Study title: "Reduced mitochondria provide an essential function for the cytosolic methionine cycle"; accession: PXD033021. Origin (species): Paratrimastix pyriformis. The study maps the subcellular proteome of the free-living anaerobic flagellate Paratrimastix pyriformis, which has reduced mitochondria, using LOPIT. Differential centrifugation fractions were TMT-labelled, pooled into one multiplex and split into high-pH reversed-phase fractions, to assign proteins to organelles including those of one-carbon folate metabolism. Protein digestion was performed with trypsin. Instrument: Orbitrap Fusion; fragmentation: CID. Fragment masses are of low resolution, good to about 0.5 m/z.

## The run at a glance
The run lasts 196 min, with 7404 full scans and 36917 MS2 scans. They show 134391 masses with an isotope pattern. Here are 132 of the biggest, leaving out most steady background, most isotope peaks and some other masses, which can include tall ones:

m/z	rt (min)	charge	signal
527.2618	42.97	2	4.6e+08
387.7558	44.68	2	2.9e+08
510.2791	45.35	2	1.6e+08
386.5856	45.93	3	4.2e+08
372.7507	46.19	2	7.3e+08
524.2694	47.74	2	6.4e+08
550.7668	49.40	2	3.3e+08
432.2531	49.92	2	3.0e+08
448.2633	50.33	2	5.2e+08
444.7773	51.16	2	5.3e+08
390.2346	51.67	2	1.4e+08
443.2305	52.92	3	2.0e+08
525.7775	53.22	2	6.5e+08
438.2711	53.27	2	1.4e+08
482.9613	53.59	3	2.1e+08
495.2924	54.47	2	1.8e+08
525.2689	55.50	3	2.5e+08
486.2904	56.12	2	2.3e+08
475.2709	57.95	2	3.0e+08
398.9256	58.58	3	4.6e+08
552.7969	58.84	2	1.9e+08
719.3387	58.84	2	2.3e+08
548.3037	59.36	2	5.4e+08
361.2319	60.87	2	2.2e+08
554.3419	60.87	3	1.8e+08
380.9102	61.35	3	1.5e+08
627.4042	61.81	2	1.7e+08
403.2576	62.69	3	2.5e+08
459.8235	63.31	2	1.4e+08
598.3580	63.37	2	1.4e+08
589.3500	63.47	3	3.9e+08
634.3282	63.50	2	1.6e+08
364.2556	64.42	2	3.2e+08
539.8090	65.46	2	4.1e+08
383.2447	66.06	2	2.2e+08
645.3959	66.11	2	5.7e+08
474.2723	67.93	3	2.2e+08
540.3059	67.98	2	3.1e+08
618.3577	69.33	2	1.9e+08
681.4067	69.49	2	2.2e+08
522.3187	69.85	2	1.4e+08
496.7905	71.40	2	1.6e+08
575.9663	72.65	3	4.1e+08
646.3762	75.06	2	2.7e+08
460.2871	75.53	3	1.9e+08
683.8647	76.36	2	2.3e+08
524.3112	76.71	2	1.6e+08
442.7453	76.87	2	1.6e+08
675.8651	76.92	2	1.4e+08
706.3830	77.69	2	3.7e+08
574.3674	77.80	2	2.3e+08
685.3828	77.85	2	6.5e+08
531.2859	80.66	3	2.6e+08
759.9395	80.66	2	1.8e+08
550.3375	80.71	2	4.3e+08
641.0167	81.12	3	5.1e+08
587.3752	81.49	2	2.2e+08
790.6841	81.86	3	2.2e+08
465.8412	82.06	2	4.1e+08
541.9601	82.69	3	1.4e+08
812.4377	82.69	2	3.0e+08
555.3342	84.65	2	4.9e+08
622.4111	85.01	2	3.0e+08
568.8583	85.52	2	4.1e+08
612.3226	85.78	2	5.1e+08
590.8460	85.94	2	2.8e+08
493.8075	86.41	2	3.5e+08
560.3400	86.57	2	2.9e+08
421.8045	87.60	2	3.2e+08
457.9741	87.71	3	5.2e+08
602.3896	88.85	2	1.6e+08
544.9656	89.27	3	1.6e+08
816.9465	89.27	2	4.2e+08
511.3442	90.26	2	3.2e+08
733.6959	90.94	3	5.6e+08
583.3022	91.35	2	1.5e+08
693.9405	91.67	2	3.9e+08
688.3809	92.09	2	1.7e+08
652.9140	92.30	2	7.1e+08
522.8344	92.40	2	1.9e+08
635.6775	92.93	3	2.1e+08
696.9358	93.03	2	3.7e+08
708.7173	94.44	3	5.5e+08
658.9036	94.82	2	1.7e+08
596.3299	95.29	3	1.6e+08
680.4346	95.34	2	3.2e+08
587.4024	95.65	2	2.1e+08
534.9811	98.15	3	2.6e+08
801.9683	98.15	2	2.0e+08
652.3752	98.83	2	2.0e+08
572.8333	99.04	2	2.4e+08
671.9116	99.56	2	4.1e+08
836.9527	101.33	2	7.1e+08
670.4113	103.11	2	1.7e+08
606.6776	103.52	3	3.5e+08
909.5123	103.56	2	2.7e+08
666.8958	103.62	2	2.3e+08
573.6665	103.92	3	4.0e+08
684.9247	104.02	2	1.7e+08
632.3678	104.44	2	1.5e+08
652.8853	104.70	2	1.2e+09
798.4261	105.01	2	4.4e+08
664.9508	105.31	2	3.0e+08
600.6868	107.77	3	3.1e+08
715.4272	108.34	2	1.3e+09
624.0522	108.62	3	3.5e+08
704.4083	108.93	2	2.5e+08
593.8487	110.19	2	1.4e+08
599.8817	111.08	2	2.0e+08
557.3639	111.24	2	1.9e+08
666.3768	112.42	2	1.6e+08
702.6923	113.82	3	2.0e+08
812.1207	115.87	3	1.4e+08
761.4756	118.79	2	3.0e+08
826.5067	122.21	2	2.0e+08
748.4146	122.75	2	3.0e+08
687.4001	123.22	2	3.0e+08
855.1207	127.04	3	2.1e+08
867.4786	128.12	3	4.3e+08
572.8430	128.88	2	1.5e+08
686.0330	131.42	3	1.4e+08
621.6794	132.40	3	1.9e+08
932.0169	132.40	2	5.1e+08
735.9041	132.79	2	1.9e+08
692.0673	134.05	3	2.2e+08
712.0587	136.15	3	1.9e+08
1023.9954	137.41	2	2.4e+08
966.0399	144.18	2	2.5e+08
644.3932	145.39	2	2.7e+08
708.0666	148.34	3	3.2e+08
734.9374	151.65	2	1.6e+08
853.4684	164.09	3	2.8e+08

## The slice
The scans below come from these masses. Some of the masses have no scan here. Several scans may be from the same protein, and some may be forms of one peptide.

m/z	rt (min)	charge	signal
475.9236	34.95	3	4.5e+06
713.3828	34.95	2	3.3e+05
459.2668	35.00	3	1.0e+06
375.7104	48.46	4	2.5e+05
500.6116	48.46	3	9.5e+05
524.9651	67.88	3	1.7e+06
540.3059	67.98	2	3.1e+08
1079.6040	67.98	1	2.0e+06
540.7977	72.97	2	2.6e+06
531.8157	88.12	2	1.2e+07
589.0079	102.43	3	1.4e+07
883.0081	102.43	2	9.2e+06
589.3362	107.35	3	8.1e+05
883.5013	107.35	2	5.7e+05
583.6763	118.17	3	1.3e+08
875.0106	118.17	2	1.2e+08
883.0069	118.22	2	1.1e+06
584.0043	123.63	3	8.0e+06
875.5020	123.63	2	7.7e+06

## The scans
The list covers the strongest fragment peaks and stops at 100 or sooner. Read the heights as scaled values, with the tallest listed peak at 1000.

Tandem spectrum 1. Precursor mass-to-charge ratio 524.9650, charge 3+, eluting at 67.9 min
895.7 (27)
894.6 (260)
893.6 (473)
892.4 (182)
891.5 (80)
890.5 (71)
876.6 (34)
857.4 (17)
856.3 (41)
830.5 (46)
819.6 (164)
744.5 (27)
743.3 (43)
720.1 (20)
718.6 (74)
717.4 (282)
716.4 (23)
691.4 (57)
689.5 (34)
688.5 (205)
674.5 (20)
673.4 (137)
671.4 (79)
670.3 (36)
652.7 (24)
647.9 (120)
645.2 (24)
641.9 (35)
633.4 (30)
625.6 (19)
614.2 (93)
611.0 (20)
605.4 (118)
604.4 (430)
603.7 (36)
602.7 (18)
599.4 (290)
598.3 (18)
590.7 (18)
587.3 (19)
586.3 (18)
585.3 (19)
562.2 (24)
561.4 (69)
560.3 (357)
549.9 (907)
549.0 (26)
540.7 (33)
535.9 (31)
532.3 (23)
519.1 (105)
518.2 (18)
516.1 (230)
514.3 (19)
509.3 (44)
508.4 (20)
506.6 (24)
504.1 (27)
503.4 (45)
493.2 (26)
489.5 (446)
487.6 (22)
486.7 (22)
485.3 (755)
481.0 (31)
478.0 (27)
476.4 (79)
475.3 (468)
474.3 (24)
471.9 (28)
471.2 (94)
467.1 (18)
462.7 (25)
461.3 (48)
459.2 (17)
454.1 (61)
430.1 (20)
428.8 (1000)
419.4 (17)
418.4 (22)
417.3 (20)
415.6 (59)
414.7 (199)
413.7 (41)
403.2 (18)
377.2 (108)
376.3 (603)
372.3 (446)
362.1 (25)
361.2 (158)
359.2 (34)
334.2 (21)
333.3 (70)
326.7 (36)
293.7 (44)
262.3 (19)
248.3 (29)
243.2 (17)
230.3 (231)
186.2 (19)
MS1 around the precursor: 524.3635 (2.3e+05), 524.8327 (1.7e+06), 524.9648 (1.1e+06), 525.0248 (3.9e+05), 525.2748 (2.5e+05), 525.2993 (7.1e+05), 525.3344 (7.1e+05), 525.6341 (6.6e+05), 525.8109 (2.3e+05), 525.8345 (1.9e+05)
Hits:
#1 [TMT6plex]-SHC[Carbamidomethyl]EILEVK[TMT6plex] (confident)
Ions assigned:
- 428.8: b5++
- 549.9: b7++
- 485.3: b6++
- 376.3: y1
- 475.3: y2
- 372.3: b4++
- 604.4: y3
- 560.3: y7++
- 599.4: b8++
- 717.4: y4
- 605.4: y3 iso1
- 377.2: y1 iso1
- 519.1: precursor-H2O+++
- 614.2: b3
- 476.4: y2 iso1
- 718.6: y4 iso1
- 454.1: b2
- 830.5: y5
- 743.3: b4
- 856.3: b5
- 744.5: b4 iso1
- 857.4: b5 iso1

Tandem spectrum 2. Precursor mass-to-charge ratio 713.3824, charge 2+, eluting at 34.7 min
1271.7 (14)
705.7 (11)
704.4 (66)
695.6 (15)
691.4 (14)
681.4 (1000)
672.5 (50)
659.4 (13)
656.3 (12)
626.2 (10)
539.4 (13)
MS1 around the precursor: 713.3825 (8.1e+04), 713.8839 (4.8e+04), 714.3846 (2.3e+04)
Hits:
#1 [TMT6plex]-TGTHNM[Oxidation]YK[TMT6plex] (fairly confident)
Ions assigned:
- 704.4: precursor-H2O++
- 539.4: y2

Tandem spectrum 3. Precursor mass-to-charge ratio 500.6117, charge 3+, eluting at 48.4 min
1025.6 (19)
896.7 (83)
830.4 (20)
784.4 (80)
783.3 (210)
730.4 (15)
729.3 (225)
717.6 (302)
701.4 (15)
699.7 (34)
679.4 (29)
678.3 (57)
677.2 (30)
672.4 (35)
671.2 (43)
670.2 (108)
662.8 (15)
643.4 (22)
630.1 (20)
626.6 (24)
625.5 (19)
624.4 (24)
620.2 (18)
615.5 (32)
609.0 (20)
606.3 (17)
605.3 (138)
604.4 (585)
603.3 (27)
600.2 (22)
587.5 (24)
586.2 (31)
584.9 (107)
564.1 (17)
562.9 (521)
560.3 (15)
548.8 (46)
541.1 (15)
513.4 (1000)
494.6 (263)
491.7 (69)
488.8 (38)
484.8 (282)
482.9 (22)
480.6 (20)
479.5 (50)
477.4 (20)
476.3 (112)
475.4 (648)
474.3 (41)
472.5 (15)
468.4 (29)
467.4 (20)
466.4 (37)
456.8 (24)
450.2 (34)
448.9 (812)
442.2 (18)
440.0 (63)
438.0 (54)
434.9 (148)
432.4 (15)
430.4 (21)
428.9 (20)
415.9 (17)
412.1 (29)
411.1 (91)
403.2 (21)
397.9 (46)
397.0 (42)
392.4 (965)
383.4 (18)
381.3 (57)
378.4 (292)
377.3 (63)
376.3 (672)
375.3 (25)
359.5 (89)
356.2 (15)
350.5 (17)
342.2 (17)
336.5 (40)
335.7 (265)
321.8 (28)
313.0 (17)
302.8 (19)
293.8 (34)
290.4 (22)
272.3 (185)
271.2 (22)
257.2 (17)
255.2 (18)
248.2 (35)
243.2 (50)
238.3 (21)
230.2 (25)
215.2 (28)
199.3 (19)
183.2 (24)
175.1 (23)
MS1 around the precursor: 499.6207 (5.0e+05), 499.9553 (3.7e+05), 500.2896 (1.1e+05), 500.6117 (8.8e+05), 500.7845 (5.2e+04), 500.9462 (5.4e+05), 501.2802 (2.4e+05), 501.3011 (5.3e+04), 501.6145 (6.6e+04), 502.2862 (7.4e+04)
Compared with scan 1, this peptide measures about 73.06 Da lighter. Shared peaks include scan 1's y1, y2, y3 and y4. Shifted by that mass, divided by the ion's charge: that scan's b2 to 381.3 (b3 here), b4 to 670.2 (b5 here), b4++ to 335.7 (b5++ here), b5 to 783.3 (b6 here), b5++ to 392.4 (b6++ here).
Hits:
#1 RSHC[Carbamidomethyl]EILEVK[TMT6plex] (confident)
Ions assigned:
- 513.4: b8++
- 392.4: b6++
- 448.9: b7++
- 376.3: y1
- 475.4: y2
- 604.4: y3
- 562.9: b9++
- 717.6: y4
- 335.7: b5++
- 494.6: precursor-H2O+++
- 783.3: b6
- 605.3: y3 iso1
- 476.3: y2 iso1
- 670.2: b5
- 359.5: y4++
- 784.4: b6 iso1
- 377.3: y1 iso1
- 381.3: b3
- 671.2: b5 iso1

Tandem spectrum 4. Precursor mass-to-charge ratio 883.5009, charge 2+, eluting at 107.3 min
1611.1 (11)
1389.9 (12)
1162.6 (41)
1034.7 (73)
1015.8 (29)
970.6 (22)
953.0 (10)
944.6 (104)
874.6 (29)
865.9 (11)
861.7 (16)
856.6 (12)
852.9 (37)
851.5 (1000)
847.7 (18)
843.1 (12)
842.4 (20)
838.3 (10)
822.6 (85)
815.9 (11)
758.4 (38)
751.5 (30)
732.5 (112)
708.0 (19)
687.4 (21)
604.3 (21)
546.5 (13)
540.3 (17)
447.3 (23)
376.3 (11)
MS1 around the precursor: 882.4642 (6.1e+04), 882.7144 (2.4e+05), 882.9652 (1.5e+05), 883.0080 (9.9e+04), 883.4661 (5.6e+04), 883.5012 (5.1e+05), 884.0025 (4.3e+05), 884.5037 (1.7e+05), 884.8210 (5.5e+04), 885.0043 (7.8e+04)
Hits:
#1 [TMT6plex]-M[Oxidation]NIFAPN[Deamidated]SVVAK[TMT6plex] (confident)
Ions assigned:
- 732.5: y5
- 944.6: y7
- 822.6: b5
- 1034.7: b7
- 1162.6: y9
- 751.5: b4
- 874.6: precursor-H2O++
- 1015.8: y8
- 447.3: y2
- 604.3: b3
- 546.5: y3
- 376.3: y1

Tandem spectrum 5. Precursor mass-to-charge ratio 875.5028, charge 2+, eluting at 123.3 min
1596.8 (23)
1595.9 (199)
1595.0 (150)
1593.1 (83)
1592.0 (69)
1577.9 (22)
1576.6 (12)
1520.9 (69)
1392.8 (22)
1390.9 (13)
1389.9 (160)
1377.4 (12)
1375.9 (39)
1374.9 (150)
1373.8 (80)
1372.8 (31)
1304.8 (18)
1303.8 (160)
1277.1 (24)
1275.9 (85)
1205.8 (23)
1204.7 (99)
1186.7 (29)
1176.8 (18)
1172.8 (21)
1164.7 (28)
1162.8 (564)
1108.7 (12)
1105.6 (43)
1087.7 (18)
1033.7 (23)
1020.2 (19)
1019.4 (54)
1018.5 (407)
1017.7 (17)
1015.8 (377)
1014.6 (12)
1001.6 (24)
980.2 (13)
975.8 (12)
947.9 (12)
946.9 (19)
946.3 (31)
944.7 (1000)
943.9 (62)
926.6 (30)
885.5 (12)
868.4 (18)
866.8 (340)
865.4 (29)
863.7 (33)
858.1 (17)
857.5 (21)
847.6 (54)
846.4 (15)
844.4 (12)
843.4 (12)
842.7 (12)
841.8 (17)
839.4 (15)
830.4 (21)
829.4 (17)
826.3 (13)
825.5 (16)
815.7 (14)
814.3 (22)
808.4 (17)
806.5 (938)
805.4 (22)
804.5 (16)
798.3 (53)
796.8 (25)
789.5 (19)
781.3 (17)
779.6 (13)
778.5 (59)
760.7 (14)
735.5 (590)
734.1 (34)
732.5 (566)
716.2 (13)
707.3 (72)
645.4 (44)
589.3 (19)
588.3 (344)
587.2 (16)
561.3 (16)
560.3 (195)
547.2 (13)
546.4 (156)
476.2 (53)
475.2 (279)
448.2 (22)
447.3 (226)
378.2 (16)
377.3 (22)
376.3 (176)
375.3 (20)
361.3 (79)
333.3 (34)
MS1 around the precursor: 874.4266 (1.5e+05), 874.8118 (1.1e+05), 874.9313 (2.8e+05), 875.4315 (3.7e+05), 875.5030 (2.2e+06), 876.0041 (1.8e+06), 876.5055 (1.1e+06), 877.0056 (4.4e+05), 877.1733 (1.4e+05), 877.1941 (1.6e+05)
Relative to scan 4, the neutral mass is about 16.00 Da lighter. The peaks in common include that scan's y1, y3, y5, y7, y8 and y9. Moved by the same mass: that scan's b3 to 588.3, b4 to 735.5, b5 to 806.5, b7 to 1018.5.
Hits:
#1 [TMT6plex]-MNIFAPN[Deamidated]SVVAK[TMT6plex] (confident)
Ions assigned:
- 944.7: y7
- 806.5: b5
- 735.5: b4
- 732.5: y5
- 1162.8: y9
- 1018.5: b7
- 1015.8: y8
- 588.3: b3
- 866.8: precursor-H2O++
- 475.2: b2
- 447.3: y2 or a2
- 560.3: a3
- 376.3: y1
- 1389.9: y11
- 1303.8: b10
- 546.4: y3
- 1374.9: b11
- 1204.7: b9
- 1275.9: y10
- 361.3: b1
- 778.5: a5
- 847.6: y6
- 1019.4: b7 iso1
- 476.2: b2 iso1
- 645.4: y4
- 1105.6: b8
- 1375.9: b11 iso1
- 333.3: a1
- 1372.8: y11-NH3
- 926.6: y7-H2O
- 1186.7: b9-H2O
- 1277.1: y10 iso1
- 1001.6: b7-NH3
- 1205.8: b9 iso1
- 377.3: y1 iso1
- 589.3: b3 iso1
- 1304.8: b10 iso1
- 547.2: y3 iso1
- 1390.9: y11 iso1

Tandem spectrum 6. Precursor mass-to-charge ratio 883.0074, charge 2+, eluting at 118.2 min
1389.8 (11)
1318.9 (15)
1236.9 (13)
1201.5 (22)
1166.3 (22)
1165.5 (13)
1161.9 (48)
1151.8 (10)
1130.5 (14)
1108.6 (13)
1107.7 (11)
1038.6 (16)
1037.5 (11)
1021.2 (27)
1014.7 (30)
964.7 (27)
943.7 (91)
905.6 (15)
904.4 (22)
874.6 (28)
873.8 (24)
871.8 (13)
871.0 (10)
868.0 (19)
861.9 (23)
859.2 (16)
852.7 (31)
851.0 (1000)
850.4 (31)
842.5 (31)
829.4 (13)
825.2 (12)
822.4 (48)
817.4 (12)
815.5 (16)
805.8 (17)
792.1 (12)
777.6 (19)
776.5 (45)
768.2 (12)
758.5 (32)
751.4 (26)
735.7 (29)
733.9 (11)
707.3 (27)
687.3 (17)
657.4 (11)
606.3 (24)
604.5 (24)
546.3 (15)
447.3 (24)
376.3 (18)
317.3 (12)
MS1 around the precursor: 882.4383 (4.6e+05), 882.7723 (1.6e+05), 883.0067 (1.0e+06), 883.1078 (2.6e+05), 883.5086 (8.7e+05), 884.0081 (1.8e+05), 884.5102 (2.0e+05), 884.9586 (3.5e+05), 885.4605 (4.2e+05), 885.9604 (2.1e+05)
Compared with scan 4, the neutral mass is about 0.99 Da lighter. Recurring here: that scan's b3, b4, b5 and y2.
Hits:
#1 [TMT6plex]-M[Oxidation]NIFAPNSVVAK[TMT6plex] (confident)
Ions assigned:
- 943.7: y7
- 1161.9: y9
- 822.4: b5
- 1014.7: y8
- 751.4: b4
- 604.5: b3
- 447.3: y2
- 1201.5: b9-H2O

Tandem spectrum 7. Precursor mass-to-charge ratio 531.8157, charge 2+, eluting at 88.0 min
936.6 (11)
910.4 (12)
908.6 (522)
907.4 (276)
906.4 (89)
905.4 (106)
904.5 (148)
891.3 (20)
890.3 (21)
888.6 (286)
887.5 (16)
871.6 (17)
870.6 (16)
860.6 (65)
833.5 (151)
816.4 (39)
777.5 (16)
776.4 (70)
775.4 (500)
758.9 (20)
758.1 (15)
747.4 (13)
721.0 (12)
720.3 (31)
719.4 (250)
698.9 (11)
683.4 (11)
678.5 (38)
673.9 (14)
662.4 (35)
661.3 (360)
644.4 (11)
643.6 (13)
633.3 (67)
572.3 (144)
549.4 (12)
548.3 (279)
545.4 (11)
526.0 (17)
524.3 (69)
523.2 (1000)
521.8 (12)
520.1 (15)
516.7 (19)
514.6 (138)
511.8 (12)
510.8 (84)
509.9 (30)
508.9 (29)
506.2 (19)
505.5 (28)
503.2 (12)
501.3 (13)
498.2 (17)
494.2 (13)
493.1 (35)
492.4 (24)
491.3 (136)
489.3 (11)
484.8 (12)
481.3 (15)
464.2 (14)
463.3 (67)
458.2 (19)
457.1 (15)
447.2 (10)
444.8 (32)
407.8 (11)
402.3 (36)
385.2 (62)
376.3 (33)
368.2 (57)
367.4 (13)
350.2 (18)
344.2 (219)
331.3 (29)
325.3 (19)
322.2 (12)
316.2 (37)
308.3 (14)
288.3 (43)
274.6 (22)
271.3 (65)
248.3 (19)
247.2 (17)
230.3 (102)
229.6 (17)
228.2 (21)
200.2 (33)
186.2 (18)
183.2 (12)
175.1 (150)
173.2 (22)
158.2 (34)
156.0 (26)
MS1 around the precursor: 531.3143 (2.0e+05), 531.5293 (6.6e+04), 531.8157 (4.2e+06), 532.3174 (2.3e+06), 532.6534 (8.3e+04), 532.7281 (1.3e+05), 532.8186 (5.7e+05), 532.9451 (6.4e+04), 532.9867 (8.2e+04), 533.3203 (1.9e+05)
Hits:
#1 [TMT6plex]-NFGINLR (confident)
Ions assigned:
- 523.2: precursor-H2O++
- 775.4: b5
- 661.3: b4
- 888.6: b6
- 548.3: b3
- 719.4: y6
- 344.2: b1
- 175.1: y1
- 572.3: y5
- 491.3: b2
- 776.4: b5 iso1
- 463.3: a2
- 860.6: a6
- 271.3: y2-NH3
- 385.2: y3-NH3
- 288.3: y2
- 316.2: a1
- 402.3: y3
- 662.4: b4 iso1
- 158.2: y1-NH3
- 720.3: y6 iso1
- 492.4: b2 iso1
- 549.4: b3 iso1

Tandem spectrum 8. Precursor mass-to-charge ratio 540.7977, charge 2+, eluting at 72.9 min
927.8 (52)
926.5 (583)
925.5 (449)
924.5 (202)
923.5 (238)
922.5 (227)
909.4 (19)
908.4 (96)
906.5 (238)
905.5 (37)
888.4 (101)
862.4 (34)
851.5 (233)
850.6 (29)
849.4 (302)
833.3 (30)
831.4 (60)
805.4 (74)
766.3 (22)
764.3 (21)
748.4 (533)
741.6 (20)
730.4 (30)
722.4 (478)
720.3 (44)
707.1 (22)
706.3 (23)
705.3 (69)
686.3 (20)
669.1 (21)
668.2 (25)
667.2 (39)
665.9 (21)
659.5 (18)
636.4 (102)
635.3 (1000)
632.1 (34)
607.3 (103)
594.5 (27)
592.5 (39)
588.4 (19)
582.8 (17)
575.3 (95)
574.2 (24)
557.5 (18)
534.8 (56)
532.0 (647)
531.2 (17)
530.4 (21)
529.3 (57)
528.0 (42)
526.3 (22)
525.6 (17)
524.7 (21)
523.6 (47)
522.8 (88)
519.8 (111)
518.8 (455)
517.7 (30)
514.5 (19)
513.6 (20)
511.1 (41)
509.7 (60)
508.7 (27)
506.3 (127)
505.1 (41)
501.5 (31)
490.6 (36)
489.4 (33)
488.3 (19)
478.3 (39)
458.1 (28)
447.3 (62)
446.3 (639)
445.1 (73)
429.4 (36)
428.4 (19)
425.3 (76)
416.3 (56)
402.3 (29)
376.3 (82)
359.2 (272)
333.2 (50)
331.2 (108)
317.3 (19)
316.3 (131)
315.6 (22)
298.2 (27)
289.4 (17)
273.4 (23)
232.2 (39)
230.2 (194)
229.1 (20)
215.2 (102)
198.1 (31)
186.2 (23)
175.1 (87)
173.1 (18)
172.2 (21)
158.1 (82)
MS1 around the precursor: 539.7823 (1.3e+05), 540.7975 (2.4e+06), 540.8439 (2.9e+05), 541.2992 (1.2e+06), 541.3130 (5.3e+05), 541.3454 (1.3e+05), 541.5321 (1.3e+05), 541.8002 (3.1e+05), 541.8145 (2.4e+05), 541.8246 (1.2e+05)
Hits:
#1 [TMT6plex]-Q[Deamidated]FEITGR (confident)
Ions assigned:
- 635.3: b3
- 532.0: precursor-H2O++
- 446.3: y4
- 748.4: b4
- 722.4: y6
- 849.4: b5
- 359.2: b1
- 906.5: b6
- 316.3: y3-NH3
- 506.3: b2
- 331.2: a1
- 607.3: a3
- 636.4: b3 iso1
- 888.4: b6-H2O
- 575.3: y5
- 175.1: y1
- 158.1: y1-NH3
- 705.3: y6-NH3
- 447.3: y4 iso1
- 831.4: b5-H2O
- 333.2: y3
- 478.3: a2
- 232.2: y2
- 489.4: b2-NH3
- 730.4: b4-H2O
- 850.6: b5 iso1
- 706.3: y6-NH3 iso1
- 488.3: b2-H2O

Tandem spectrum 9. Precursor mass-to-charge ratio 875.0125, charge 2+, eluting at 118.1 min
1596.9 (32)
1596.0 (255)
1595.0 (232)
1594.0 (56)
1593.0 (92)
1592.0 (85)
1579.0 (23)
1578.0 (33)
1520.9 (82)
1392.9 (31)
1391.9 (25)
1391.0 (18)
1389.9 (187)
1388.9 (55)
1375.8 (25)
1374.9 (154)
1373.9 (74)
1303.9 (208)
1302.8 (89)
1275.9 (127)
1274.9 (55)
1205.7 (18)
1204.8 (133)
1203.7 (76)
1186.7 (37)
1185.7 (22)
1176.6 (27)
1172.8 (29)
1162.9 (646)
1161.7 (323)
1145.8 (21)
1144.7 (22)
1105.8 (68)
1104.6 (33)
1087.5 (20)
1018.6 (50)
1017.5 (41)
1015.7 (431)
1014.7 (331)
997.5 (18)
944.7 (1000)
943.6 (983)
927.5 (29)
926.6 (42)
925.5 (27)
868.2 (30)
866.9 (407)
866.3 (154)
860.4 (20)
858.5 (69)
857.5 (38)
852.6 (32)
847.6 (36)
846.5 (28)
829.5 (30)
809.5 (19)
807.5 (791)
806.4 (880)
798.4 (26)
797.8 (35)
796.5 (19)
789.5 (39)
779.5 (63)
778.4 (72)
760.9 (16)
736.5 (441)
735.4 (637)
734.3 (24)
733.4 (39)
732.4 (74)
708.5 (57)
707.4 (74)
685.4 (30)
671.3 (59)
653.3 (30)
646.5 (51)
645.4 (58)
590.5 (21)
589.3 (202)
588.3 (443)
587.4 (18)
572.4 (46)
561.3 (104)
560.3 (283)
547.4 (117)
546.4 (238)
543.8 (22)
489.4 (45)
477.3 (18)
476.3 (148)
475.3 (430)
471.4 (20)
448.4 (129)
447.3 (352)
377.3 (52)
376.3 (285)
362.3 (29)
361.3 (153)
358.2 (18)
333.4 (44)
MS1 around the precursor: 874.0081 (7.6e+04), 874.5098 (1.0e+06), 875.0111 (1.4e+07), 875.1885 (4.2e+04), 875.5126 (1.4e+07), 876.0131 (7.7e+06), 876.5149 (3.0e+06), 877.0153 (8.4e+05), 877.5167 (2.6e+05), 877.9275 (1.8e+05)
Compared with scan 5, the neutral mass is about 0.98 Da lighter. The peaks in common include scan 5's b2, b3, b4, b5, y1, y3, y4 and y5.
Hits:
#1 [TMT6plex]-MNIFAPNSVVAK[TMT6plex] (confident)
Ions assigned:
- 943.6: y7
- 806.4: b5
- 735.4: b4
- 588.3: b3
- 475.3: b2
- 866.9: precursor-NH3++
- 447.3: y2 or a2
- 1014.7: y8
- 1161.7: y9
- 376.3: y1
- 560.3: a3
- 546.4: y3
- 589.3: b3 iso1
- 866.3: precursor-H2O++
- 361.3: b1
- 476.3: b2 iso1
- 547.4: y3 iso1
- 1302.8: b10
- 1203.7: b9
- 707.4: a4
- 732.4: y5
- 1373.9: b11
- 778.4: a5
- 645.4: y4
- 1388.9: y11
- 377.3: y1 iso1
- 926.6: y7-NH3
- 1017.5: b7
- 789.5: b5-NH3
- 733.4: y5 iso1
- 1186.7: b9-NH3
- 1104.6: b8
- 829.5: y6-NH3
- 927.5: y7-NH3 iso1
- 362.3: b1 iso1
- 925.5: y7-H2O
- 1144.7: y9-NH3
- 1185.7: b9-H2O
- 1087.5: b8-NH3
- 358.2: y1-H2O

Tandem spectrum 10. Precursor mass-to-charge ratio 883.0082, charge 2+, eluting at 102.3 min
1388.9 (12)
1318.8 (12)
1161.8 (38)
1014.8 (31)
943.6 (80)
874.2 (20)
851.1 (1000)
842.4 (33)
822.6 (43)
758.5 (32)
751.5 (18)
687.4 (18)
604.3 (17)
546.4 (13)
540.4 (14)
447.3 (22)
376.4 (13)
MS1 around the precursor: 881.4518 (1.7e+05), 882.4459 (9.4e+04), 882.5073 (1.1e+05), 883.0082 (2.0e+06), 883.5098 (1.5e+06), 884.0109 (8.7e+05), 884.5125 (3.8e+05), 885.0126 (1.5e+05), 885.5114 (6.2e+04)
The same precursor as scan 6, but 16 min earlier. Shared peaks include scan 6's b4, b5, y2, y7, y8 and y9.
Hits:
#1 [TMT6plex]-M[Oxidation]NIFAPNSVVAK[TMT6plex] (confident)
Ions assigned:
- 943.6: y7
- 822.6: b5
- 1161.8: y9
- 1014.8: y8
- 447.3: y2
- 751.5: b4
- 376.4: y1
- 546.4: y3
- 1318.8: b10

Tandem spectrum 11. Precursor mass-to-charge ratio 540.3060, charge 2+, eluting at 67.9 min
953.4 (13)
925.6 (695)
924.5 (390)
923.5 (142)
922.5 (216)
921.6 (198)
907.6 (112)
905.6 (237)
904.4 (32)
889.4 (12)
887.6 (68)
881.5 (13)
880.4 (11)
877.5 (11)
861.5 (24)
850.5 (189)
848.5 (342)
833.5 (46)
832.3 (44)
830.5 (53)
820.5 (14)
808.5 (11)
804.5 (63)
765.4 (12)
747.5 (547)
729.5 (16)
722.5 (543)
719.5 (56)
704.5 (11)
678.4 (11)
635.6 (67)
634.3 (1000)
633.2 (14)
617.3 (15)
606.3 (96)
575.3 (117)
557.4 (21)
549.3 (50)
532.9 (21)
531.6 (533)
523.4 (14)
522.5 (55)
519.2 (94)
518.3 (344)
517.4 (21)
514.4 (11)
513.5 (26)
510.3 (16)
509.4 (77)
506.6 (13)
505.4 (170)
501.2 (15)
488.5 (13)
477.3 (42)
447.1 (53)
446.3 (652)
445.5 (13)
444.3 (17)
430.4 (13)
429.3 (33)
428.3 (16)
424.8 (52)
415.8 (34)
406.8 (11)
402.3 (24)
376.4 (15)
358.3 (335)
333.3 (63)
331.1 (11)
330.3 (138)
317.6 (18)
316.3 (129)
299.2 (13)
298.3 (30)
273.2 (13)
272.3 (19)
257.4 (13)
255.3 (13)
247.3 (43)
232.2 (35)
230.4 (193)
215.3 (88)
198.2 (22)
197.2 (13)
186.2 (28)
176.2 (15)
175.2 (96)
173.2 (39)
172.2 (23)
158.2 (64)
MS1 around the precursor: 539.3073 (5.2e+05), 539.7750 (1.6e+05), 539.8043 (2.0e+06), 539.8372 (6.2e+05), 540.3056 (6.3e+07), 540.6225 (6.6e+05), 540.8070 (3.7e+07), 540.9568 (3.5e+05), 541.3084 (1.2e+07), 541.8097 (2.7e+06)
Relative to scan 8, the neutral mass is about 0.98 Da lighter. Shared peaks include scan 8's y1, y2, y3, y4, y5 and y6.
Hits:
#1 [TMT6plex]-QFEITGR (confident)
Ions assigned:
- 634.3: b3
- 446.3: y4
- 747.5: b4
- 722.5: y6
- 531.6: precursor-H2O++
- 848.5: b5
- 358.3: b1
- 905.6: b6
- 505.4: b2
- 330.3: a1
- 316.3: y3-NH3
- 575.3: y5
- 606.3: a3
- 175.2: y1
- 887.6: b6-H2O
- 158.2: y1-NH3
- 333.3: y3
- 719.5: a4
- 830.5: b5-H2O
- 447.1: y4 iso1
- 477.3: a2
- 232.2: y2
- 429.3: y4-NH3
- 557.4: y5-H2O
- 430.4: y4-NH3 iso1

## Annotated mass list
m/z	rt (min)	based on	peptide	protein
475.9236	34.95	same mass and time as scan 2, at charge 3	[TMT6plex]-TGTHNM[Oxidation]YK[TMT6plex]	60S ribosomal protein L18a (A0ABQ8UL49)
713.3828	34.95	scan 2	[TMT6plex]-TGTHNM[Oxidation]YK[TMT6plex]	60S ribosomal protein L18a (A0ABQ8UL49)
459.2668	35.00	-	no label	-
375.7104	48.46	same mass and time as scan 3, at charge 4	RSHC[Carbamidomethyl]EILEVK[TMT6plex]	60S ribosomal protein L18a (A0ABQ8UL49)
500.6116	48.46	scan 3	RSHC[Carbamidomethyl]EILEVK[TMT6plex]	60S ribosomal protein L18a (A0ABQ8UL49)
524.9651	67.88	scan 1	[TMT6plex]-SHC[Carbamidomethyl]EILEVK[TMT6plex]	60S ribosomal protein L18a (A0ABQ8UL49)
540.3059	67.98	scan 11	[TMT6plex]-QFEITGR	60S ribosomal protein L18a (A0ABQ8UL49)
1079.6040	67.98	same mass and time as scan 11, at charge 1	[TMT6plex]-QFEITGR	60S ribosomal protein L18a (A0ABQ8UL49)
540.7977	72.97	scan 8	[TMT6plex]-Q[Deamidated]FEITGR	60S ribosomal protein L18a (A0ABQ8UL49)
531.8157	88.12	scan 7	[TMT6plex]-NFGINLR	60S ribosomal protein L18a (A0ABQ8UL49)
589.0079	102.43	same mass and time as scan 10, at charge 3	[TMT6plex]-M[Oxidation]NIFAPNSVVAK[TMT6plex]	60S ribosomal protein L18a (A0ABQ8UL49)
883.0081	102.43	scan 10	[TMT6plex]-M[Oxidation]NIFAPNSVVAK[TMT6plex]	60S ribosomal protein L18a (A0ABQ8UL49)
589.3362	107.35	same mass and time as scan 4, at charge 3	[TMT6plex]-M[Oxidation]NIFAPN[Deamidated]SVVAK[TMT6plex]	60S ribosomal protein L18a (A0ABQ8UL49)
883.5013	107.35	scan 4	[TMT6plex]-M[Oxidation]NIFAPN[Deamidated]SVVAK[TMT6plex]	60S ribosomal protein L18a (A0ABQ8UL49)
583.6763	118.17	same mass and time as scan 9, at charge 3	[TMT6plex]-MNIFAPNSVVAK[TMT6plex]	60S ribosomal protein L18a (A0ABQ8UL49)
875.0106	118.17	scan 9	[TMT6plex]-MNIFAPNSVVAK[TMT6plex]	60S ribosomal protein L18a (A0ABQ8UL49)
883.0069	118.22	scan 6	[TMT6plex]-M[Oxidation]NIFAPNSVVAK[TMT6plex]	60S ribosomal protein L18a (A0ABQ8UL49)
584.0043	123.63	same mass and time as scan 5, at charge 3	[TMT6plex]-MNIFAPN[Deamidated]SVVAK[TMT6plex]	60S ribosomal protein L18a (A0ABQ8UL49)
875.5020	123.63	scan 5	[TMT6plex]-MNIFAPN[Deamidated]SVVAK[TMT6plex]	60S ribosomal protein L18a (A0ABQ8UL49)

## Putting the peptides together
- Scans 1, 2, 3, 4, 5, 6, 7, 8, 9, 10 and 11: 6 peptides of 60S ribosomal protein L18a (PAPYR_6973, A0ABQ8UL49). These scans cover residues 4-10, 25-36, 51-60, 72-78 and 83-90 of its 174 residues.